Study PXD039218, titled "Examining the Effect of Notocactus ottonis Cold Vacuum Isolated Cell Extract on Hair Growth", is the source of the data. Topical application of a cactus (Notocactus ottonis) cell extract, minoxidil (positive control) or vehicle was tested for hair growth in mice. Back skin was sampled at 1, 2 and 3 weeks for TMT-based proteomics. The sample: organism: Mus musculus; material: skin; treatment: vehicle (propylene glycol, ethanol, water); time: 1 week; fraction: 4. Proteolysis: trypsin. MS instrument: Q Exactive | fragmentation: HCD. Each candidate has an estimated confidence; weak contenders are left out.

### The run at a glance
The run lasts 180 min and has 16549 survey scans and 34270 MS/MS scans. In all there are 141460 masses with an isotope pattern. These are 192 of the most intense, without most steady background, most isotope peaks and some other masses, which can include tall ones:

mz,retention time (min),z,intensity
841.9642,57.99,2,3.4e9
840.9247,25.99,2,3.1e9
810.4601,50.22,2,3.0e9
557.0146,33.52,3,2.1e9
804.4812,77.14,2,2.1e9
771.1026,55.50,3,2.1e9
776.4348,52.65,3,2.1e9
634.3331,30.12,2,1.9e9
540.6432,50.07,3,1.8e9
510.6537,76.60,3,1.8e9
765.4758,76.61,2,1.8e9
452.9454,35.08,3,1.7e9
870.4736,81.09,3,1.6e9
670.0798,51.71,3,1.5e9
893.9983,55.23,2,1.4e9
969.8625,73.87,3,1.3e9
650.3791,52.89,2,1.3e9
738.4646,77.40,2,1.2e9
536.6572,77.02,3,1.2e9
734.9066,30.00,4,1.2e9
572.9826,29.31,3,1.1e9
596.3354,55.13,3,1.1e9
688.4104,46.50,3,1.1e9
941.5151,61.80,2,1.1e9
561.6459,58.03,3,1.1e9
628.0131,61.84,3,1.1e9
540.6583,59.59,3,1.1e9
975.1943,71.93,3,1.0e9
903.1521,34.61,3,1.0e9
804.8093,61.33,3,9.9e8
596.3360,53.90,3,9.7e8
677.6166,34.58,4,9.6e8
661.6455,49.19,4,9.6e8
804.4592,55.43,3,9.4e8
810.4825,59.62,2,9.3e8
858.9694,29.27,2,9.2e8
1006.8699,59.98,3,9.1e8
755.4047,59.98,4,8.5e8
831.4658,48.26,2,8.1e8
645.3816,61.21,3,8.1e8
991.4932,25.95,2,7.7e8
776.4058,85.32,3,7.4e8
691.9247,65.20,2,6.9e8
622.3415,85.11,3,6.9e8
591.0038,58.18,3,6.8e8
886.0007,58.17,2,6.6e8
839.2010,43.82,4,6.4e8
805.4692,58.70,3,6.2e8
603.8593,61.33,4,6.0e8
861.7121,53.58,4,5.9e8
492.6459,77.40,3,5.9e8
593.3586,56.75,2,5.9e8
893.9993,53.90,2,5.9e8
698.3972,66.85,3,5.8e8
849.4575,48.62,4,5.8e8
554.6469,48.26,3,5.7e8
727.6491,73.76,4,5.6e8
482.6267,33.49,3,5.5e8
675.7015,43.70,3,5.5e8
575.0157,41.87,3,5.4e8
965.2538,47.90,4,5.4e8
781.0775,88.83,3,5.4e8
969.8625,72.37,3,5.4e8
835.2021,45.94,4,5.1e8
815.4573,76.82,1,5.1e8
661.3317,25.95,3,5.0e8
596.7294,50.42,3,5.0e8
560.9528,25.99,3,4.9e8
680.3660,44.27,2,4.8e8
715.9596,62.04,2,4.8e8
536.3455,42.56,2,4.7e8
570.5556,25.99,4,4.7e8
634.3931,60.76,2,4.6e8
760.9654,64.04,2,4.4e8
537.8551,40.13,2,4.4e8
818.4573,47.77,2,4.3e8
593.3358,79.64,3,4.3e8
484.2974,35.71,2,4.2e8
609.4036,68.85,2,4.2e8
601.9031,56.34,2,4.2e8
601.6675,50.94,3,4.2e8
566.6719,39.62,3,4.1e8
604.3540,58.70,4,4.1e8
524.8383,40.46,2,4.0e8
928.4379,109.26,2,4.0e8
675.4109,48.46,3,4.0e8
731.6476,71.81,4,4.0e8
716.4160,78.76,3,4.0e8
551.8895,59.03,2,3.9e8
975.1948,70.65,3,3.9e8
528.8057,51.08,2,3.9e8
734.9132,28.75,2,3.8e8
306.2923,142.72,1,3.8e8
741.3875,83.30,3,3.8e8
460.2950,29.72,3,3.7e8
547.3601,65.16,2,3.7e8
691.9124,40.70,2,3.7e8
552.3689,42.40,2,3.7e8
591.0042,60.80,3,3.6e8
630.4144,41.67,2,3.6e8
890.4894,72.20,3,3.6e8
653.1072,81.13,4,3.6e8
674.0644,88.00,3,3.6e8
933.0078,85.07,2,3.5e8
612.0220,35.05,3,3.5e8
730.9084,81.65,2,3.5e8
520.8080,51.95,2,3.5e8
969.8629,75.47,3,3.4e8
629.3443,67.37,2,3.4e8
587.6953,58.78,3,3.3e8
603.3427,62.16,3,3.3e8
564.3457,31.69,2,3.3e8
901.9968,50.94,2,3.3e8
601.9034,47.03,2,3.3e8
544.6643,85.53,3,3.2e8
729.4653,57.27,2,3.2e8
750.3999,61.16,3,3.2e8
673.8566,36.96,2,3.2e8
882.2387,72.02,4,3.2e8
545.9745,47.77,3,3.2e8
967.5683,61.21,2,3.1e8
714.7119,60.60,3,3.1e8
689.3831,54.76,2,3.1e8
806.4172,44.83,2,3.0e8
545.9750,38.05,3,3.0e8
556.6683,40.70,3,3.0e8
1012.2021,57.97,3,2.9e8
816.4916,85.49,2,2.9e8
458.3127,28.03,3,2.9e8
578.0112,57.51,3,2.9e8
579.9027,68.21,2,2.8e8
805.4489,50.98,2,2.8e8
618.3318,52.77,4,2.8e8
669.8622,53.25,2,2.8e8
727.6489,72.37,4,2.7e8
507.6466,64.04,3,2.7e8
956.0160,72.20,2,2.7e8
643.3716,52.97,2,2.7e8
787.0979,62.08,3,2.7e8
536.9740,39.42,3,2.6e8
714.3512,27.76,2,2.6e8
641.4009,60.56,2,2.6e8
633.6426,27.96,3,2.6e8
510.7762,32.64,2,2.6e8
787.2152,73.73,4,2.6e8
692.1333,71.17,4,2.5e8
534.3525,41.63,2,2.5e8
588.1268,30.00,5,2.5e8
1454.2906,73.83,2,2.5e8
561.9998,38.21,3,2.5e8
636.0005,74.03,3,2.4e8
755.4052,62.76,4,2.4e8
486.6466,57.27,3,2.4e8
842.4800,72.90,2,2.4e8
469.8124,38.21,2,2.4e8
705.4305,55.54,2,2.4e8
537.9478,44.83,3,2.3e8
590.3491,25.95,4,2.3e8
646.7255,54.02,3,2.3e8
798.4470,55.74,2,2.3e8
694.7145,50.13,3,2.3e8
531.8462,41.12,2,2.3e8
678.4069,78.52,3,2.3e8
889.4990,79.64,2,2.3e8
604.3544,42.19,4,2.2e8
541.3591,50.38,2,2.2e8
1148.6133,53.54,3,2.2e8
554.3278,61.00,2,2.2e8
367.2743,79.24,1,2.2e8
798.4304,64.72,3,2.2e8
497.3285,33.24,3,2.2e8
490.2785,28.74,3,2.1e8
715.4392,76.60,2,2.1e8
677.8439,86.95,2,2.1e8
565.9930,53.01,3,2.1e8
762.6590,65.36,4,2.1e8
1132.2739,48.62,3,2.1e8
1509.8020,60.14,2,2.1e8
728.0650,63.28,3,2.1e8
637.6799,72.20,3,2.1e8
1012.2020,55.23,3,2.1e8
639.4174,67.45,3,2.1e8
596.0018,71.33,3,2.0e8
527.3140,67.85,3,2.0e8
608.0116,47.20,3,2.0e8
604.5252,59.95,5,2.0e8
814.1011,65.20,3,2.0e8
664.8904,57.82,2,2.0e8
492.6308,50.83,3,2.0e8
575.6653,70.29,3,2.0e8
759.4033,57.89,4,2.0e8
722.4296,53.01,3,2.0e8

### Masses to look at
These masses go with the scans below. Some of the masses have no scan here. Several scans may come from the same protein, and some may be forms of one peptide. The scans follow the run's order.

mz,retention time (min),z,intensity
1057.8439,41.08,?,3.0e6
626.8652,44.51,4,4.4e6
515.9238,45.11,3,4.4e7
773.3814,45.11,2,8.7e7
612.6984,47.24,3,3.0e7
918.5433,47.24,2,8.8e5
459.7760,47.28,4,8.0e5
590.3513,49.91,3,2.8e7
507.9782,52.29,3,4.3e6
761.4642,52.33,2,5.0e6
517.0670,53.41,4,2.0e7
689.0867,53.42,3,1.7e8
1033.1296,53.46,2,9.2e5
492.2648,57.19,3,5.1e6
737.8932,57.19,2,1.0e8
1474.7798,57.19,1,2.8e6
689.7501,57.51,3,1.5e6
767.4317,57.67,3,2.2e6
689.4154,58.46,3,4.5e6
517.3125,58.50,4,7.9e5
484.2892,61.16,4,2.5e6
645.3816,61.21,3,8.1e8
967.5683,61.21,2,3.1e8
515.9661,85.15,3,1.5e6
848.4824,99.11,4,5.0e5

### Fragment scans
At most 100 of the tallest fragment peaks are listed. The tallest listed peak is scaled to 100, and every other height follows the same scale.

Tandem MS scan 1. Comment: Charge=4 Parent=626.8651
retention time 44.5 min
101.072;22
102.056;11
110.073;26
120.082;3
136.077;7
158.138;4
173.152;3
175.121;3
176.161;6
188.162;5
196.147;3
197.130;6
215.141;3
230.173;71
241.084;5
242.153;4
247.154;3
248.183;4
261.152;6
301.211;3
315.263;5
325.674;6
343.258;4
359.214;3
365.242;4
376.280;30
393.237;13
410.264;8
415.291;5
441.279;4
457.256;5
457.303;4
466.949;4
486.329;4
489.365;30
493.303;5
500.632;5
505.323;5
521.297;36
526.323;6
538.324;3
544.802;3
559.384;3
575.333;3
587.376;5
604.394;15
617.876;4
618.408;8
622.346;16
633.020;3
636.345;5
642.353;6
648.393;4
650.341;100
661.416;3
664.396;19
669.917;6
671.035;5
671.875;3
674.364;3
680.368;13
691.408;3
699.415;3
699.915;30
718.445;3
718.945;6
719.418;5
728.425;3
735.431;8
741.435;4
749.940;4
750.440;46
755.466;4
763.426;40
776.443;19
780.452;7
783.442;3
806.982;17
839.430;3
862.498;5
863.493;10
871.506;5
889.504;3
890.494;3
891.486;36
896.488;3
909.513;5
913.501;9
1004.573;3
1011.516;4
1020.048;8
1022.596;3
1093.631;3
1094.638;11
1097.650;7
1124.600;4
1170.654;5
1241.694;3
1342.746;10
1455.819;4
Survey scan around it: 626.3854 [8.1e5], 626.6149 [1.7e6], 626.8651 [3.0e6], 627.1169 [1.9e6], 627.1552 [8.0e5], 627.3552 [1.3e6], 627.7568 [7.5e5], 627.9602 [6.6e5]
Top hit: [+229.1629]-YQELQITAGK[+229.1629]HGDDLK[+229.1629] via the M+1 peak (99%)
Protein: Keratin, type II cytoskeletal 1b (Krt77, Q6IFZ6, Mus musculus) (or a close relative)
Fragment annotation: 650.34 b3, 230.17 whole tag, 750.44 y10++, 763.43 b4, 521.30 b2, 891.49 b5, 376.28 y1, 489.37 y2, 699.92 y9++, 110.07 imm. H, 101.07 imm. Q, 664.40 y8++, 776.44 y5, 806.98 y11++, 604.39 y3, 393.24 b1, 102.06 imm. E, 863.49 a5, 913.50 y6, 735.43 a4, 136.08 imm. Y, 197.13 internal IT-H2O, 719.42 y4, 493.30 a2, 415.29 internal GK[+229.1629], 457.26 y6++, 500.63 y10+++, 587.38 internal TAGK[+229.1629], 862.50 y12-NH3++, 486.33 internal AGK[+229.1629], 365.24 a1, 242.15 internal LQ, 741.44 y10-H2O++, 466.95 y9+++, 691.41 y9-NH3++, 1004.57 b6, 538.32 y11+++, 215.14 internal IT

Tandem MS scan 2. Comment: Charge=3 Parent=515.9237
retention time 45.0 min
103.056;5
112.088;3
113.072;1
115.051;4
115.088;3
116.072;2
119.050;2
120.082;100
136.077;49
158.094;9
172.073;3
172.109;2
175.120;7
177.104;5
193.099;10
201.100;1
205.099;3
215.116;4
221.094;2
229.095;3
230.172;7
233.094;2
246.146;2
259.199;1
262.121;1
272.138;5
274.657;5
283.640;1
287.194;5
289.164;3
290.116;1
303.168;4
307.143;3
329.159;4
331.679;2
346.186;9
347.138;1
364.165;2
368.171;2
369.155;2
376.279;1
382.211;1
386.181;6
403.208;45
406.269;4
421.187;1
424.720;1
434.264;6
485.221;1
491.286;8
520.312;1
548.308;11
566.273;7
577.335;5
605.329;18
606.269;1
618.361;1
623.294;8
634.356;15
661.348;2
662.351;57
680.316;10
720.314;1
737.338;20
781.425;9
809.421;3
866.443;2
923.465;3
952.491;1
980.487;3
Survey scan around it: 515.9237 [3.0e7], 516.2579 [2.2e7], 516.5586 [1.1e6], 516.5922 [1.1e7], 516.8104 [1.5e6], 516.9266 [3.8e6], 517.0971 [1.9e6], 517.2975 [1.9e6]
Top hit: [+229.1629]-GFGGGGFGGGYGGGGR (99%)
Protein: Keratin, type II cytoskeletal 1b (Krt77, Q6IFZ6, Mus musculus) (or a close relative)
Fragment annotation: 120.08 imm. F, 662.35 b6, 136.08 imm. Y, 403.21 y5, 737.34 y9, 605.33 b5, 634.36 a6, 548.31 b4, 680.32 y8, 193.10 internal GY-CO, 346.19 y4, 781.43 a7, 158.09 y1-NH3, 491.29 b3, 623.29 y7, 175.12 y1, 230.17 whole tag, 566.27 y6, 386.18 y5-NH3, 434.26 b2, 177.10 internal FG-CO, 287.19 b1, 577.34 a5, 272.14 y3-NH3, 406.27 a2, 115.05 internal GG, 215.12 y2-NH3, 329.16 y4-NH3, 809.42 b7, 172.07 internal GGG, 980.49 b10, 229.10 internal GGGG, 112.09 imm. R-NH3, 289.16 y3, 923.47 b9, 205.10 internal FG, 221.09 internal GY, 866.44 b8, 520.31 a4, 259.20 a1, 952.49 a10, 720.31 y9-NH3, 262.12 internal FGG, 283.64 y6++, 606.27 y7-NH3

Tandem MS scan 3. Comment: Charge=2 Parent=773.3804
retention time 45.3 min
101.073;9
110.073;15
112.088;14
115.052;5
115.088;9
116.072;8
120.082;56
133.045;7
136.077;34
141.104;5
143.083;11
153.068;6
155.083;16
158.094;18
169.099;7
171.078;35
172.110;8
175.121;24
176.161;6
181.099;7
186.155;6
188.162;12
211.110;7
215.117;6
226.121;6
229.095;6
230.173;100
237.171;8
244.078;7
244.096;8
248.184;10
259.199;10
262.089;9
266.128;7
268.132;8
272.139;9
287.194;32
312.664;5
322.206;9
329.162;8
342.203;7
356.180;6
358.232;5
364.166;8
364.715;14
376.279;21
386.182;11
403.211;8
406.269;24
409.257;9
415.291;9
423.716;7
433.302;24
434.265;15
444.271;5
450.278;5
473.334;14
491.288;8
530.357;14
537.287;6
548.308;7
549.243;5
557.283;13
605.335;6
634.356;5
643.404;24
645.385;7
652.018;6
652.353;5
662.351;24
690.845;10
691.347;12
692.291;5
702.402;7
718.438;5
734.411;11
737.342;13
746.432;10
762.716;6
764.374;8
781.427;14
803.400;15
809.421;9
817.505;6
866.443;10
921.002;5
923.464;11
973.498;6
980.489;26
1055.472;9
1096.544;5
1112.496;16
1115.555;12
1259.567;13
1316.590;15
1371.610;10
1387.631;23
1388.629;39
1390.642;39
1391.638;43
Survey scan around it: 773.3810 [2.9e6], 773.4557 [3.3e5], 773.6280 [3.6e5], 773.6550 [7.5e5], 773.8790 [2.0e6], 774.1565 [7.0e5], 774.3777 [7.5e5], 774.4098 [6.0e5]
The same neutral mass as scan 2, in a different charge state and at about the same time. Recurring here: that scan's b6, b7, b8, b9, b10, y1, y5 and y9.
Top hit: [+229.1629]-GFGGGGFGGGYGGGGR (99%)
Protein: Keratin, type II cytoskeletal 1b (Krt77, Q6IFZ6, Mus musculus) (or a close relative)
Fragment annotation: 230.17 whole tag, 120.08 imm. F, 136.08 imm. Y, 287.19 b1, 980.49 b10, 175.12 y1, 662.35 b6, 406.27 a2, 158.09 y1-NH3, 1112.50 y14, 434.27 b2, 781.43 a7, 112.09 imm. R-NH3, 1259.57 y15, 737.34 y9, 923.46 b9, 386.18 y5-NH3, 259.20 a1, 866.44 b8, 809.42 b7, 1055.47 y13, 272.14 y3-NH3, 491.29 b3, 764.37 precursor-H2O++, 329.16 y4-NH3, 403.21 y5, 548.31 b4, 605.34 b5, 229.10 internal GGGG, 215.12 y2-NH3, 549.24 y6-NH3, 634.36 a6

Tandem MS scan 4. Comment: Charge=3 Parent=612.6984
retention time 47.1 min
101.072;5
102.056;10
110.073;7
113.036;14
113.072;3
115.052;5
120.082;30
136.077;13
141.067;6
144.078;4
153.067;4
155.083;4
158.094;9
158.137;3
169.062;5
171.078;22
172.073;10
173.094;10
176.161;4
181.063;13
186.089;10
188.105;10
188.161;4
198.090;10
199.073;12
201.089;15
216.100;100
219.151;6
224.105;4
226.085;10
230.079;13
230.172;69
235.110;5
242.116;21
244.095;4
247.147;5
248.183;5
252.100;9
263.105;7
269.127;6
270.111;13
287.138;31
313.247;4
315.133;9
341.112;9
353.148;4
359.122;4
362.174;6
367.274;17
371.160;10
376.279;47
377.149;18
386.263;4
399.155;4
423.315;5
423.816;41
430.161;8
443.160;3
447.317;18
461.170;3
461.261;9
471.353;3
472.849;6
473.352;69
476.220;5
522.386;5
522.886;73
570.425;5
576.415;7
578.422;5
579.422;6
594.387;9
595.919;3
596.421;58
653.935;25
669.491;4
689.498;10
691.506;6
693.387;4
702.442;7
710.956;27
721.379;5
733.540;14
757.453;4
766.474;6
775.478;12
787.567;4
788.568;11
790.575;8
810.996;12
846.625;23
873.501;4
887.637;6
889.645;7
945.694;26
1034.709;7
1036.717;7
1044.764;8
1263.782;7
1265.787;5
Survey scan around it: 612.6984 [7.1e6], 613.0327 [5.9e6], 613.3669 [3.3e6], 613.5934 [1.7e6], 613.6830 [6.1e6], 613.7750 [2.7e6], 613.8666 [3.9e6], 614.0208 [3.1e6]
Top hit: TNAENDFVVLK[+229.1629]K[+229.1629] (99%)
Protein: Keratin, type II cytoskeletal 1b (Krt77, Q6IFZ6, Mus musculus) (or a close relative)
Fragment annotation: 216.10 b2, 522.89 y5++, 230.17 whole tag, 473.35 y4++, 596.42 y6++, 376.28 y1, 423.82 y3++, 287.14 b3, 120.08 imm. F, 710.96 y8++, 945.69 y4, 653.94 y7++, 846.63 y3, 377.15 internal NDF, 367.27 y2++, 201.09 internal AE, 733.54 y2, 230.08 internal ND, 270.11 b3-NH3, 775.48 y9++, 199.07 b2-NH3, 811.00 y10++, 102.06 imm. E, 198.09 b2-H2O, 188.11 a2, 226.09 internal EN-H2O, 186.09 internal NA, 173.09 internal AE-CO, 341.11 internal END-H2O, 315.13 internal NAE, 158.09 internal NA-CO, 1044.76 y5, 430.16 internal AEND, 263.11 internal DF, 702.44 y8-NH3++, 269.13 b3-H2O, 219.15 internal FV-CO, 766.47 y9-H2O++, 362.17 internal DFV, 235.11 internal DF-CO, 570.43 internal VLK[+229.1629], 247.15 internal FV, 476.22 internal NDFV, 359.12 internal END, 399.16 b4-NH3, 244.10 internal EN, 669.49 internal VVLK[+229.1629], 471.35 internal LK[+229.1629]

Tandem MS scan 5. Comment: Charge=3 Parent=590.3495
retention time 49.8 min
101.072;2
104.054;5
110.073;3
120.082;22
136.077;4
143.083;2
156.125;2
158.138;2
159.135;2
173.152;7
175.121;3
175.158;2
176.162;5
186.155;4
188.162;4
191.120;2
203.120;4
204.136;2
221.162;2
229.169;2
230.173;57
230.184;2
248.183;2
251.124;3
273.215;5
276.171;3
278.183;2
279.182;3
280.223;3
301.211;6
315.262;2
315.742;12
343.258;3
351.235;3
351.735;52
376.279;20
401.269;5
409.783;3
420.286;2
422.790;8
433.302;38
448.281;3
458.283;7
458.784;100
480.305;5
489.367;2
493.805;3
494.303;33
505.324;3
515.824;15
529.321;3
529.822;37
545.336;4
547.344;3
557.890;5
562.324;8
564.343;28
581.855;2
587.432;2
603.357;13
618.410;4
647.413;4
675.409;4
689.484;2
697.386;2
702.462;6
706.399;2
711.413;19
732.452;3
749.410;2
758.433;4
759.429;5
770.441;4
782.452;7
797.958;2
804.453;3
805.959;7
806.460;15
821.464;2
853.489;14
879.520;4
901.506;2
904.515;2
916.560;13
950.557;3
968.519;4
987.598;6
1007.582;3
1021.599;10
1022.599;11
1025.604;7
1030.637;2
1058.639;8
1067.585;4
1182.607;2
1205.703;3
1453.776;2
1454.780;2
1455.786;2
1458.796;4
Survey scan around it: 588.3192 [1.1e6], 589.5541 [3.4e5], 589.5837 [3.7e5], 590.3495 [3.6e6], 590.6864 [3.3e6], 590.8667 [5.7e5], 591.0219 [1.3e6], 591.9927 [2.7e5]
Top hit: [+229.1629]-K[+229.1629]DVDAAFMGK[+229.1629] (99%)
Protein: Keratin, type II cytoskeletal 1b (Krt77, Q6IFZ6, Mus musculus) (or a close relative)
Fragment annotation: 458.78 b4++, 230.17 whole tag, 351.74 b2++, 433.30 y2, 529.82 b6++, 494.30 b5++, 564.34 y3, 120.08 imm. F, 376.28 y1, 711.41 y4, 853.49 y6, 916.56 b4, 603.36 b7++, 1058.64 b6, 782.45 y5, 702.46 b2, 987.60 b5, 104.05 imm. M, 401.27 b3++, 968.52 y7, 1067.59 y8, 1205.70 b7, 1030.64 a6, 697.39 b9++, 587.43 b1, 143.08 internal AA, 1182.61 y9

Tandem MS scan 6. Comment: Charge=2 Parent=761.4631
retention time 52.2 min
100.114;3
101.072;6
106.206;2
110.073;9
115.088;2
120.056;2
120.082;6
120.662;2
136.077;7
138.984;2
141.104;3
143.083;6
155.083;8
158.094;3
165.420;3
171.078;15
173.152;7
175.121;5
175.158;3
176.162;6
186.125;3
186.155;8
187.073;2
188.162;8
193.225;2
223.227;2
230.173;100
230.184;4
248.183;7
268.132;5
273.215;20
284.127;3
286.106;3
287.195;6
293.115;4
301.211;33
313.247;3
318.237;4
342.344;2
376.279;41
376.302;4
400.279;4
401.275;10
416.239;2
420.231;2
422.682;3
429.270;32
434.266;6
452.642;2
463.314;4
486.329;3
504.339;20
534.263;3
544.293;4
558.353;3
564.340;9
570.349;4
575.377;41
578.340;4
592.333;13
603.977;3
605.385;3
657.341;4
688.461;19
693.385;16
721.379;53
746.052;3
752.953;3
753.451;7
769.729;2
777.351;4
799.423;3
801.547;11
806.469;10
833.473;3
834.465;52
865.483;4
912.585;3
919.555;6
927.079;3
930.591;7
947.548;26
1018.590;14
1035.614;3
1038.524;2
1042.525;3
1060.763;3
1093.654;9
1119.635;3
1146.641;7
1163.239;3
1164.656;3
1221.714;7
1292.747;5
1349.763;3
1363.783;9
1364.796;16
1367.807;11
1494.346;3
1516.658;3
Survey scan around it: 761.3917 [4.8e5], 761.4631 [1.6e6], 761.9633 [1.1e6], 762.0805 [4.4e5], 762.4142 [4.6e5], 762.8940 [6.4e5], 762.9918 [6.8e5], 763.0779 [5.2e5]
Top hit: [+229.1629]-AQYELIAQK[+229.1629] (50%); else [+229.1629]-AQYEIIAQK[+229.1629] (50%)
Protein: Keratin, type II cytoskeletal 1b (Krt77, Q6IFZ6, Mus musculus) (or a close relative)
Fragment annotation (first sequence): 230.17 whole tag, 721.38 b4, 834.47 b5, 575.38 y3, 376.28 y1, 301.21 b1, 429.27 b2, 947.55 b6, 273.22 a1, 504.34 y2, 688.46 y4, 693.39 a4, 1018.59 b7, 592.33 b3, 801.55 y5, 401.28 y5++, 806.47 a5, 564.34 a3, 1093.65 y7, 1221.71 y8, 930.59 y6, 136.08 imm. Y, 1146.64 b8, 919.56 a6, 101.07 imm. Q, 293.12 internal YE, 486.33 y2-H2O, 912.59 y6-H2O, 752.95 precursor-NH3++, 558.35 y3-NH3, 534.26 internal QYEL

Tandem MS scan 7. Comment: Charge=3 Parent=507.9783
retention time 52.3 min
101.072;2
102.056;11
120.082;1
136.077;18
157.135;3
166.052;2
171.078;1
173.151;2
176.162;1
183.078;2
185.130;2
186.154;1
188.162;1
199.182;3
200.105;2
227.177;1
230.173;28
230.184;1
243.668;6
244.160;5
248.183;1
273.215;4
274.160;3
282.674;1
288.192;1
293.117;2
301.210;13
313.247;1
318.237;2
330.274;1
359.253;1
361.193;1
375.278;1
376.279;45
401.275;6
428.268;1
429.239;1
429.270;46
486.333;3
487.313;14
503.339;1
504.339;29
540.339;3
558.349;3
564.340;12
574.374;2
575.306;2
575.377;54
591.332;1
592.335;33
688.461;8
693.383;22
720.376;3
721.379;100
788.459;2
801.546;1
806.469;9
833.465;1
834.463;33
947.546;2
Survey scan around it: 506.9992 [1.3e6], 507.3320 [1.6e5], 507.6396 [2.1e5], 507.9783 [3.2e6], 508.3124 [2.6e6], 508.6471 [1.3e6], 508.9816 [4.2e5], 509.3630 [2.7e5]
Top hit: [+229.1629]-AQYELIAQK[+229.1629] (50%); else [+229.1629]-AQYEIIAQK[+229.1629] (50%)
Protein: Keratin, type II cytoskeletal 1b (Krt77, Q6IFZ6, Mus musculus) (or a close relative)
Fragment annotation (first sequence): 721.38 b4, 575.38 y3, 429.27 b2, 376.28 y1, 834.46 b5, 592.34 b3, 504.34 y2, 230.17 whole tag, 693.38 a4, 136.08 imm. Y, 487.31 y2-NH3, 301.21 b1, 564.34 a3, 102.06 imm. E, 806.47 a5, 688.46 y4, 401.28 y5++, 244.16 y2-NH3++, 273.22 a1, 199.18 internal LI-CO, 558.35 y3-NH3, 157.14 internal IA-CO, 101.07 imm. Q, 947.55 b6, 293.12 internal YE, 575.31 b3-NH3, 200.11 internal AQ, 185.13 internal IA, 288.19 y3++, 801.55 y5, 359.25 y1-NH3, 227.18 internal LI

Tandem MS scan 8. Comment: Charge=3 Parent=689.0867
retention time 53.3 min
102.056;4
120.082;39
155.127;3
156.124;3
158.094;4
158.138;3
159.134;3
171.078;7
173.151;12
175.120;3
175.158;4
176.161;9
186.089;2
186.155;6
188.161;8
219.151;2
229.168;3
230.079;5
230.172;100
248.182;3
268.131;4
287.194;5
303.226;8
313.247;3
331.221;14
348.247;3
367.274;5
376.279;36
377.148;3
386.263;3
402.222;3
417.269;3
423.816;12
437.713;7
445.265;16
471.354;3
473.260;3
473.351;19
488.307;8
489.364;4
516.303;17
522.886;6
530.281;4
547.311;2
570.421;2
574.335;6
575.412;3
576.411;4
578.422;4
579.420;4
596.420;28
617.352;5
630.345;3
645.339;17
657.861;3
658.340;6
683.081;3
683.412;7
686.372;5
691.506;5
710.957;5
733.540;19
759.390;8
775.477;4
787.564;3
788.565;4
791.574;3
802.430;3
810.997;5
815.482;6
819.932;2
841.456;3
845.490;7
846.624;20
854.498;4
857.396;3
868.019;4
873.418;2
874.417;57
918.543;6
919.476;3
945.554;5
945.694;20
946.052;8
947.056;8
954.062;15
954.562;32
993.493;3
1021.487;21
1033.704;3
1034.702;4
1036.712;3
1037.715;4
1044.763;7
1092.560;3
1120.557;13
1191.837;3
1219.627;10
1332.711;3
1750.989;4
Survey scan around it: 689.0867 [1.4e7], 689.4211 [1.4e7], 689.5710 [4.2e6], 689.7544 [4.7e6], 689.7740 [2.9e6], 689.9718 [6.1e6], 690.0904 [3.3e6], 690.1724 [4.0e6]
Against scan 4, this peptide measures about 229.16 Da heavier. Shared peaks include scan 4's y4, y4++, y5, y5++, y6++, y8++, y9++ and y10++. Shifted by that mass: scan 4's b2 to 445.27, b3 to 516.30.
Top hit: [+229.1629]-TNAENDFVVLK[+229.1629]K[+229.1629] (99%)
Protein: Keratin, type II cytoskeletal 1b (Krt77, Q6IFZ6, Mus musculus) (or a close relative)
Fragment annotation: 230.17 whole tag, 874.42 b6, 120.08 imm. F, 376.28 y1, 596.42 y6++, 1021.49 b7, 945.69 y4, 846.62 y3, 733.54 y2, 473.35 y4++, 516.30 b3, 645.34 b4, 445.27 b2, 331.22 b1, 1120.56 b8, 423.82 y3++, 1219.63 b9, 303.23 a1, 759.39 b5, 488.31 a3, 683.41 precursor-NH3+++, 1044.76 y5, 845.49 b11++, 522.89 y5++, 230.08 internal ND, 367.27 y2++, 617.35 a4, 710.96 y8++, 811.00 y10++, 158.09 internal NA-CO, 868.02 y11++, 102.06 imm. E, 775.48 y9++, 1332.71 b10, 857.40 b6-NH3, 1191.84 y6, 417.27 a2, 377.15 internal NDF, 1092.56 a8, 683.08 precursor-H2O+++, 471.35 internal LK[+229.1629], 993.49 a7, 570.42 internal VLK[+229.1629], 186.09 internal NA

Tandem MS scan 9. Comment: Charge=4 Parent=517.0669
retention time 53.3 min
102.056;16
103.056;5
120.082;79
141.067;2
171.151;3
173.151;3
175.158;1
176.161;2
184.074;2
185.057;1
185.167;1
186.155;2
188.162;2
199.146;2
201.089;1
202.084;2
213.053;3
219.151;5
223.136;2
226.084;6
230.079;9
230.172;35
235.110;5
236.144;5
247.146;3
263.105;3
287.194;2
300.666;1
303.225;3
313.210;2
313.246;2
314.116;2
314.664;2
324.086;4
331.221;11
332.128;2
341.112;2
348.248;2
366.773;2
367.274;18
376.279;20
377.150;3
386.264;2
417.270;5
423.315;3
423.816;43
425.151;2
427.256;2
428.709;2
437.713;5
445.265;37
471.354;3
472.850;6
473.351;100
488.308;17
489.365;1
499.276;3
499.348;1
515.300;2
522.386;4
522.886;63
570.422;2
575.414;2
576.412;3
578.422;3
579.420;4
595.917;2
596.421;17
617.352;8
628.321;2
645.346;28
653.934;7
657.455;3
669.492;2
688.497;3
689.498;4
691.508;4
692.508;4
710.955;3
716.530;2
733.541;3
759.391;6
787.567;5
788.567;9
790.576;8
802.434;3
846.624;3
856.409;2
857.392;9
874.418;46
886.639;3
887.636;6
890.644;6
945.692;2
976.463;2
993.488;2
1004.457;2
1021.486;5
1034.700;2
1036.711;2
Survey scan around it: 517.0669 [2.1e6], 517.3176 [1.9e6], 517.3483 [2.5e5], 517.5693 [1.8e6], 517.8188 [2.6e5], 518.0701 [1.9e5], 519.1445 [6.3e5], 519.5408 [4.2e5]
The same neutral mass as scan 8, in a different charge state and at about the same time. Recurring here: that scan's y2++, y3, y3++, y4, y4++, y5++, y6++ and y8++.
Top hit: [+229.1629]-TNAENDFVVLK[+229.1629]K[+229.1629] (99%)
Protein: Keratin, type II cytoskeletal 1b (Krt77, Q6IFZ6, Mus musculus) (or a close relative)
Fragment annotation: 473.35 y4++, 120.08 imm. F, 522.89 y5++, 874.42 b6, 423.82 y3++, 445.27 b2, 230.17 whole tag, 645.35 b4, 376.28 y1, 367.27 y2++, 488.31 a3, 596.42 y6++, 102.06 imm. E, 331.22 b1, 857.39 b6-NH3, 230.08 internal ND, 617.35 a4, 653.93 y7++, 759.39 b5, 1021.49 b7, 417.27 a2, 219.15 internal FV-CO, 235.11 internal DF-CO, 171.15 internal VV-CO, 247.15 internal FV, 733.54 y2, 377.15 internal NDF, 846.62 y3, 303.23 a1, 710.96 y8++, 263.11 internal DF, 499.28 b3-NH3, 471.35 internal LK[+229.1629], 202.08 internal ND-CO, 856.41 b6-H2O, 427.26 b2-H2O, 570.42 internal VLK[+229.1629], 945.69 y4, 993.49 a7, 1004.46 b7-NH3, 199.15 internal VV, 669.49 internal VVLK[+229.1629], 628.32 b4-NH3, 201.09 internal AE

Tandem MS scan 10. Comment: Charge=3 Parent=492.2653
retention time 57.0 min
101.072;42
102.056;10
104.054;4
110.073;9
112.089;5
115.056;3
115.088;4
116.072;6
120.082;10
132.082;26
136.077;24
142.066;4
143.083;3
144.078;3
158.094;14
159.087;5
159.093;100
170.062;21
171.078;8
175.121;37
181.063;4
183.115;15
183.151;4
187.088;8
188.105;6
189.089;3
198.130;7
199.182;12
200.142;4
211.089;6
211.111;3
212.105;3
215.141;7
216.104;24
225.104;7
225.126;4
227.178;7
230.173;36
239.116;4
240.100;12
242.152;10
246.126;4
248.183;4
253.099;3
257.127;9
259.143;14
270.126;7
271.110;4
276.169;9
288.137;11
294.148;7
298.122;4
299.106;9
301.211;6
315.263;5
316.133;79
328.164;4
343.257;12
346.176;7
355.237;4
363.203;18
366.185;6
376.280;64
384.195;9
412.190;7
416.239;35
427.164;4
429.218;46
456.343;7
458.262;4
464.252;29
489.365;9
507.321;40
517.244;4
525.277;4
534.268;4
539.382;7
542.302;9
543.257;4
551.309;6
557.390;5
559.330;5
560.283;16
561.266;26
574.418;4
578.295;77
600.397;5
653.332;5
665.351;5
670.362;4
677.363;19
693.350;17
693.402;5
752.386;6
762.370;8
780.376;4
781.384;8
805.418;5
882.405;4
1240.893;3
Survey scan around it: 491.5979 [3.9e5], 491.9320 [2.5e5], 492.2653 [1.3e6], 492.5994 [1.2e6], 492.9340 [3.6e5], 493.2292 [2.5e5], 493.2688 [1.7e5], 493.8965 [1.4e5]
Top hit: WELLQQVNTSTR (99%)
Protein: Keratin, type II cytoskeletal 1b (Krt77, Q6IFZ6, Mus musculus) (or a close relative)
Fragment annotation: 159.09 imm. W, 316.13 b2, 578.30 y5, 429.22 b3, 101.07 imm. Q, 175.12 y1, 464.25 y4, 561.27 y5-NH3, 677.36 y6, 363.20 y3, 560.28 y5-H2O, 259.14 y2-NH3, 158.09 y1-NH3, 199.18 internal LL-CO, 288.14 a2, 242.15 internal LQ, 102.06 imm. E, 542.30 b4, 276.17 y2, 257.13 internal QQ, 171.08 internal TS-H2O, 346.18 y3-NH3, 227.18 internal LL, 112.09 imm. R-NH3, 805.42 y7, 653.33 b5-NH3, 355.24 internal LLQ, 298.12 b2-H2O, 670.36 b5, 189.09 internal TS

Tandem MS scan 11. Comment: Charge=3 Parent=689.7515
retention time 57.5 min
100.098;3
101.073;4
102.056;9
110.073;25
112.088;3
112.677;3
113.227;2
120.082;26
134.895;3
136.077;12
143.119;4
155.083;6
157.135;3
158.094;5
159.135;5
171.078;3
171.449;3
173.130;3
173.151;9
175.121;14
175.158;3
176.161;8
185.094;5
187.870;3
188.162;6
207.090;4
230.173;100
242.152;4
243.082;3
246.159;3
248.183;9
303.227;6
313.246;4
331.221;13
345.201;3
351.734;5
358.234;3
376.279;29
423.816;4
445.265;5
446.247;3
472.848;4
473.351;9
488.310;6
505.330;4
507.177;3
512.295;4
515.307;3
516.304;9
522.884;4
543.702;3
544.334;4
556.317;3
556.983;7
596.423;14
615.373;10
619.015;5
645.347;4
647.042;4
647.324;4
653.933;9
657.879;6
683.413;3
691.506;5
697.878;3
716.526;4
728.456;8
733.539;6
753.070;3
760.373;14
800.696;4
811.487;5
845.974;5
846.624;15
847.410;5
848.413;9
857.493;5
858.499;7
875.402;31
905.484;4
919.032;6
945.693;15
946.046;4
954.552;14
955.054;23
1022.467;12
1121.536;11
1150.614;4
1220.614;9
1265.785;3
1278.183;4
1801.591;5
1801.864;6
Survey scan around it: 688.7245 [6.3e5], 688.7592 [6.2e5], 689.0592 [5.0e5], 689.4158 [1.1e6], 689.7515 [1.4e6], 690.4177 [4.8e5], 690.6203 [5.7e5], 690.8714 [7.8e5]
Top hit: [+229.1629]-TNAEN[+0.9840]DFVVLK[+229.1629]K[+229.1629] via the M+1 peak (90%)
Protein: Keratin, type II cytoskeletal 1b (Krt77, Q6IFZ6, Mus musculus) (or a close relative)
Fragment annotation: 230.17 whole tag, 875.40 b6, 376.28 y1, 120.08 imm. F, 945.69 y4, 846.62 y3, 596.42 y6++, 760.37 b5, 331.22 b1, 1022.47 b7, 1121.54 b8, 102.06 imm. E, 848.41 a6 isotope, 1220.61 b9, 516.30 b3, 473.35 y4++, 653.93 y7++, 488.31 a3, 303.23 a1, 733.54 y2, 847.41 a6, 445.27 b2, 845.97 b11++, 811.49 y10++, 645.35 b4, 522.88 y5++, 423.82 y3++, 683.41 precursor-H2O+++, 507.18 internal EN[+0.9840]DF

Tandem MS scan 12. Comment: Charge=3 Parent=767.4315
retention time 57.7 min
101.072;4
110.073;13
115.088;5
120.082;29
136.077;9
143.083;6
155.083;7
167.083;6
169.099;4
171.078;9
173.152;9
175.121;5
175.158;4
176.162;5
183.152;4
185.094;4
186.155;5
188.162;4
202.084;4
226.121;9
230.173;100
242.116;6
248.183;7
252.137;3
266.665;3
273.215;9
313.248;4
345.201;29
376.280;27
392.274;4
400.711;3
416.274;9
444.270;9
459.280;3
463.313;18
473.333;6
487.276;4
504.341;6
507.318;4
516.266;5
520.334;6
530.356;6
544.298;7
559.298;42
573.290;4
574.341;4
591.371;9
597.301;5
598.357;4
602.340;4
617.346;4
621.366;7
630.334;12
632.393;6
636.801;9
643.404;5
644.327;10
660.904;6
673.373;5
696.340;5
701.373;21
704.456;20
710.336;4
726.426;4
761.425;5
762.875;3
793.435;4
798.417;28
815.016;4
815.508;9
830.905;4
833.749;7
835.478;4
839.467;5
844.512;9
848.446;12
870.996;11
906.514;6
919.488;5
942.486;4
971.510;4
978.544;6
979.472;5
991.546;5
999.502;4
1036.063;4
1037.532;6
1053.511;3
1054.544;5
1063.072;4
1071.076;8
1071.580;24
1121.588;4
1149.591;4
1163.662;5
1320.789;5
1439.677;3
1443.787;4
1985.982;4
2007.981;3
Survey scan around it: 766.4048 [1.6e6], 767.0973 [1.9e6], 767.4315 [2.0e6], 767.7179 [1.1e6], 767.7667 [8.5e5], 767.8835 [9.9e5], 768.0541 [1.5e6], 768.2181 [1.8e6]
Top hit: [+229.1629]-DVDAAFMGK[+229.1629]SDLQSK[+229.1629] via the M+1 peak (99%)
Protein: Keratin, type II cytoskeletal 1b (Krt77, Q6IFZ6, Mus musculus) (or a close relative)
Fragment annotation: 230.17 whole tag, 559.30 b3, 120.08 imm. F, 345.20 b1, 798.42 b11++, 376.28 y1, 701.37 b5, 704.46 y4, 463.31 y2, 630.33 b4, 848.45 b6, 871.00 y12++, 444.27 b2, 591.37 y3, 416.27 a2, 632.39 y7++, 660.90 y8++, 906.51 y6, 761.43 precursor-NH3+++, 673.37 a5, 1320.79 y8, 835.48 y11++, 617.35 internal GK[+229.1629]SD, 101.07 imm. Q, 574.34 y3-NH3, 726.43 y9++, 602.34 a4

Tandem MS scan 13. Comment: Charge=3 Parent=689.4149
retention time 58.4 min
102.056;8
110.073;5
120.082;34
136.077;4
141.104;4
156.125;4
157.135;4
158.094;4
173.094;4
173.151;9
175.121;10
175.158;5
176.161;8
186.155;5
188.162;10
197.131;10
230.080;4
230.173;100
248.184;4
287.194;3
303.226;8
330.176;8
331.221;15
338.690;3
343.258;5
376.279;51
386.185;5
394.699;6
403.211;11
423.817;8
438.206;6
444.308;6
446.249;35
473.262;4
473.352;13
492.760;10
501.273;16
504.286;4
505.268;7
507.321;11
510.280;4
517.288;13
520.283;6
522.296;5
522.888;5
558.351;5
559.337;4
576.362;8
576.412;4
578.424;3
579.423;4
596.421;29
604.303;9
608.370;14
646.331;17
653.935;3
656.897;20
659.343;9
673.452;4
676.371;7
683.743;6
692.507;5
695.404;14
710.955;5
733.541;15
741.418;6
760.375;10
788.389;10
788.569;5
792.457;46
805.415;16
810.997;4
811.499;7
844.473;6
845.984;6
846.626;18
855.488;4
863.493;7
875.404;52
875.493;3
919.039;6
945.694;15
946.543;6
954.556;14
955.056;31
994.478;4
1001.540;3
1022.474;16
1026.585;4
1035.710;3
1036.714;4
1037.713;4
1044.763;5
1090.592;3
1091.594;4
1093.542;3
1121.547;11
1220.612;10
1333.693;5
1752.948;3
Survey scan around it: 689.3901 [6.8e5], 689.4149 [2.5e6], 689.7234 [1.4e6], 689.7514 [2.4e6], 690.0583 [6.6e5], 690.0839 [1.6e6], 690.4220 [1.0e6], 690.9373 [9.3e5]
Relative to scan 9, the neutral mass is about 0.98 Da heavier. Shared peaks include that scan's y3, y3++, y4, y4++, y5++, y6++, y7++ and y8++. Moved by the same mass: that scan's b2 to 446.25, b4 to 646.33, b5 to 760.38, b6 to 875.40, b7 to 1022.47.
Top hit: [+229.1629]-TN[+0.9840]AENDFVVLK[+229.1629]K[+229.1629] (99%)
Protein: Keratin, type II cytoskeletal 1b (Krt77, Q6IFZ6, Mus musculus) (or a close relative)
Fragment annotation: 230.17 whole tag, 875.40 b6, 376.28 y1, 446.25 b2, 120.08 imm. F, 596.42 y6++, 846.63 y3, 646.33 b4, 1022.47 b7, 331.22 b1, 945.69 y4, 733.54 y2, 473.35 y4++, 517.29 b3, 1121.55 b8, 1220.61 b9, 760.38 b5, 303.23 a1, 423.82 y3++, 102.06 imm. E, 811.50 y10++ isotope, 845.98 b11++, 683.74 precursor-NH3+++, 1044.76 y5, 710.96 y8++, 1333.69 b10, 522.89 y5++, 811.00 y10++, 994.48 a7, 653.94 y7++, 1093.54 a8

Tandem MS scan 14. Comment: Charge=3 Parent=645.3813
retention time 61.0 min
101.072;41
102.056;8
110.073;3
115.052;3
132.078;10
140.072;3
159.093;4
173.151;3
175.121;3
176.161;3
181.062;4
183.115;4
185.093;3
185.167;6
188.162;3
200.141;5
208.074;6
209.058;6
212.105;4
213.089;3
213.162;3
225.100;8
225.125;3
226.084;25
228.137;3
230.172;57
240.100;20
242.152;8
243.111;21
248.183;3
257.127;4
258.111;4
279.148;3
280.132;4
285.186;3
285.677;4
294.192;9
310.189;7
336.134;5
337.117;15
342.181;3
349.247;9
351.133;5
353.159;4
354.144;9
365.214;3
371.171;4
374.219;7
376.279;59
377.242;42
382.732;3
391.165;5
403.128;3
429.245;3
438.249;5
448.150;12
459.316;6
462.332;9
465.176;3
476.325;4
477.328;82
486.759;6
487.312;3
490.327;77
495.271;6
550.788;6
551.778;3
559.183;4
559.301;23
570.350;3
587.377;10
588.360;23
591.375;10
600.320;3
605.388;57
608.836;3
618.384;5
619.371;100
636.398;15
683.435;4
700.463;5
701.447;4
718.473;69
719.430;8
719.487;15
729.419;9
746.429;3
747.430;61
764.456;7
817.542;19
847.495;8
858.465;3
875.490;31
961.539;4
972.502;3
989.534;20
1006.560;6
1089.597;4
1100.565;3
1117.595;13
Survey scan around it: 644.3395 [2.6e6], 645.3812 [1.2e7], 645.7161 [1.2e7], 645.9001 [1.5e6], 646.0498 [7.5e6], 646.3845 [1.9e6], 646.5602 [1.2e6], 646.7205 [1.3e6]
Top hit: [+229.1629]-FLEQQNQVLQTK[+229.1629] (99%)
Protein: Keratin, type II cytoskeletal 1b (Krt77, Q6IFZ6, Mus musculus) (or a close relative)
Fragment annotation: 619.37 b3, 477.33 y2, 490.33 b2, 718.47 y4, 747.43 b4, 376.28 y1, 230.17 whole tag, 605.39 y3, 377.24 b1, 101.07 imm. Q, 875.49 b5, 588.36 y3-NH3, 243.11 internal QN, 989.53 b6, 240.10 internal EQ-H2O, 817.54 y5, 1117.60 b7, 591.38 a3, 587.38 y3-H2O, 462.33 a2, 729.42 b4-H2O, 349.25 a1, 294.19 y3-H2O++, 242.15 internal LQ, 102.06 imm. E, 847.50 a5, 459.32 y2-H2O, 185.17 internal VL-CO, 700.46 y4-H2O, 200.14 internal QV-CO, 258.11 internal EQ, 961.54 a6, 701.45 y4-NH3, 257.13 internal QQ, 371.17 internal QQN, 1089.60 a7, 228.14 internal QV, 342.18 internal NQV, 1100.57 b7-NH3, 858.47 b5-NH3, 972.50 b6-NH3, 213.16 internal VL

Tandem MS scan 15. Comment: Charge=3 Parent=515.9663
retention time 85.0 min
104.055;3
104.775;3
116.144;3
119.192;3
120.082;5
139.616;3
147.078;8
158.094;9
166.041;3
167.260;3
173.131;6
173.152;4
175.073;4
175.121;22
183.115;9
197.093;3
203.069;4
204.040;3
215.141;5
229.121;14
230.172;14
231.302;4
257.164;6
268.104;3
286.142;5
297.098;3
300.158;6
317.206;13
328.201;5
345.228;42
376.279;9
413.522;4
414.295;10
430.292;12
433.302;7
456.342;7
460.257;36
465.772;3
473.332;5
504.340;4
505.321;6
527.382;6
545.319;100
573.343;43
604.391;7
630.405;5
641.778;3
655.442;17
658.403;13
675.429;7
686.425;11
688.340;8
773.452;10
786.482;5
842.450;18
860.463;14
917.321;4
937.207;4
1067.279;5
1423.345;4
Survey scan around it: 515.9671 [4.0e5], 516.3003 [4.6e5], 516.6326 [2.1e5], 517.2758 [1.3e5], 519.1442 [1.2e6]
Top hit: [+229.1629]-SLDLDSIIDAVR (99%)
Protein: Keratin, type II cytoskeletal 1b (Krt77, Q6IFZ6, Mus musculus) (or a close relative)
Fragment annotation: 545.32 b3, 573.34 y5, 345.23 y3, 460.26 y4, 175.12 y1, 842.45 b6-H2O, 230.17 whole tag, 229.12 internal LD, 860.46 b6, 317.21 b1, 658.40 b4, 430.29 b2, 686.43 y6, 773.45 y7, 158.09 y1-NH3, 257.16 y2-NH3, 300.16 internal IDA, 328.20 y3-NH3, 286.14 internal DAV, 630.41 a4, 203.07 internal DS, 175.07 internal DS-CO

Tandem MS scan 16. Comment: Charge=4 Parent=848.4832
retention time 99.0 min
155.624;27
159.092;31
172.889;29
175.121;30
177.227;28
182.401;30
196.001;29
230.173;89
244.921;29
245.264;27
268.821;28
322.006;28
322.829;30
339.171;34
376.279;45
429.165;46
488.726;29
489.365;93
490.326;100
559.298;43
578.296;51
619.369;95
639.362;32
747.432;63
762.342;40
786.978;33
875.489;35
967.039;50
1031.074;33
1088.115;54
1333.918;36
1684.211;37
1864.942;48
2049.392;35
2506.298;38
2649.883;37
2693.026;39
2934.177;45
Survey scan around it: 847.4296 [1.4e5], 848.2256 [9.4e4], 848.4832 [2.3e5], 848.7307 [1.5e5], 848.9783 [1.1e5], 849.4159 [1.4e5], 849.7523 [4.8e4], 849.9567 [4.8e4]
Top hit: [+229.1629]-FLEQQNQVLQTK[+229.1629]WELLQQVNTSTR via the M+1 peak (90%)
Protein: Keratin, type II cytoskeletal 1b (Krt77, Q6IFZ6, Mus musculus) (or a close relative)
Fragment annotation: 490.33 b2, 619.37 b3, 230.17 whole tag, 747.43 b4, 578.30 y5, 967.04 y14++, 875.49 b5, 1031.07 y15++, 159.09 imm. W, 175.12 y1

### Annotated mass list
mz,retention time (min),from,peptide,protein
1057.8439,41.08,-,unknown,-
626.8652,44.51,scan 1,[+229.1629]-YQELQITAGK[+229.1629]HGDDLK[+229.1629] via the M+1 peak,Krt77 (or a close relative)
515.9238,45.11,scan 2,[+229.1629]-GFGGGGFGGGYGGGGR,Krt77 (or a close relative)
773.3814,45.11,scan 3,[+229.1629]-GFGGGGFGGGYGGGGR,Krt77 (or a close relative)
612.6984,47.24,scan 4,TNAENDFVVLK[+229.1629]K[+229.1629],Krt77 (or a close relative)
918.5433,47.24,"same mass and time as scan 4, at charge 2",TNAENDFVVLK[+229.1629]K[+229.1629],Krt77 (or a close relative)
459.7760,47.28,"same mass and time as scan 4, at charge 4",TNAENDFVVLK[+229.1629]K[+229.1629],Krt77 (or a close relative)
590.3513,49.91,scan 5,[+229.1629]-K[+229.1629]DVDAAFMGK[+229.1629],Krt77 (or a close relative)
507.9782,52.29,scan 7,[+229.1629]-AQYELIAQK[+229.1629] (I or L uncertain),Krt77 (or a close relative)
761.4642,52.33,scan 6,[+229.1629]-AQYELIAQK[+229.1629] (I or L uncertain),Krt77 (or a close relative)
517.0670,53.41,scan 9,[+229.1629]-TNAENDFVVLK[+229.1629]K[+229.1629],Krt77 (or a close relative)
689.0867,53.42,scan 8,[+229.1629]-TNAENDFVVLK[+229.1629]K[+229.1629],Krt77 (or a close relative)
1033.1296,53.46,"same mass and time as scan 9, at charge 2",[+229.1629]-TNAENDFVVLK[+229.1629]K[+229.1629],Krt77 (or a close relative)
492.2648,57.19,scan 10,WELLQQVNTSTR,Krt77 (or a close relative)
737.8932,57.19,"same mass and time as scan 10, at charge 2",WELLQQVNTSTR,Krt77 (or a close relative)
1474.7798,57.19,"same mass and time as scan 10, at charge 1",WELLQQVNTSTR,Krt77 (or a close relative)
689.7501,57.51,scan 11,[+229.1629]-TNAEN[+0.9840]DFVVLK[+229.1629]K[+229.1629] via the M+1 peak,Krt77 (or a close relative)
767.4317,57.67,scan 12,[+229.1629]-DVDAAFMGK[+229.1629]SDLQSK[+229.1629] via the M+1 peak,Krt77 (or a close relative)
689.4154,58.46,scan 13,[+229.1629]-TN[+0.9840]AENDFVVLK[+229.1629]K[+229.1629],Krt77 (or a close relative)
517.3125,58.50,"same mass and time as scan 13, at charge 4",[+229.1629]-TN[+0.9840]AENDFVVLK[+229.1629]K[+229.1629],Krt77 (or a close relative)
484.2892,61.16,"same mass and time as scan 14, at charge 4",[+229.1629]-FLEQQNQVLQTK[+229.1629],Krt77 (or a close relative)
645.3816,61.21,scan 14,[+229.1629]-FLEQQNQVLQTK[+229.1629],Krt77 (or a close relative)
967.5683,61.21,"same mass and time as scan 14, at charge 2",[+229.1629]-FLEQQNQVLQTK[+229.1629],Krt77 (or a close relative)
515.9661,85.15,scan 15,[+229.1629]-SLDLDSIIDAVR,Krt77 (or a close relative)
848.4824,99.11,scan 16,[+229.1629]-FLEQQNQVLQTK[+229.1629]WELLQQVNTSTR via the M+1 peak,Krt77 (or a close relative)

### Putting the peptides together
- Scans 1, 2, 3, 4, 5, 6, 7, 8, 9, 10, 11, 12, 13, 14, 15 and 16: 10 peptides of Keratin, type II cytoskeletal 1b (Krt77, Q6IFZ6, Mus musculus). These scans cover residues 100-115, 187-210, 265-291, 331-351 and 364-379 of its 572 residues. 2 of the peptides could also come from a close relative.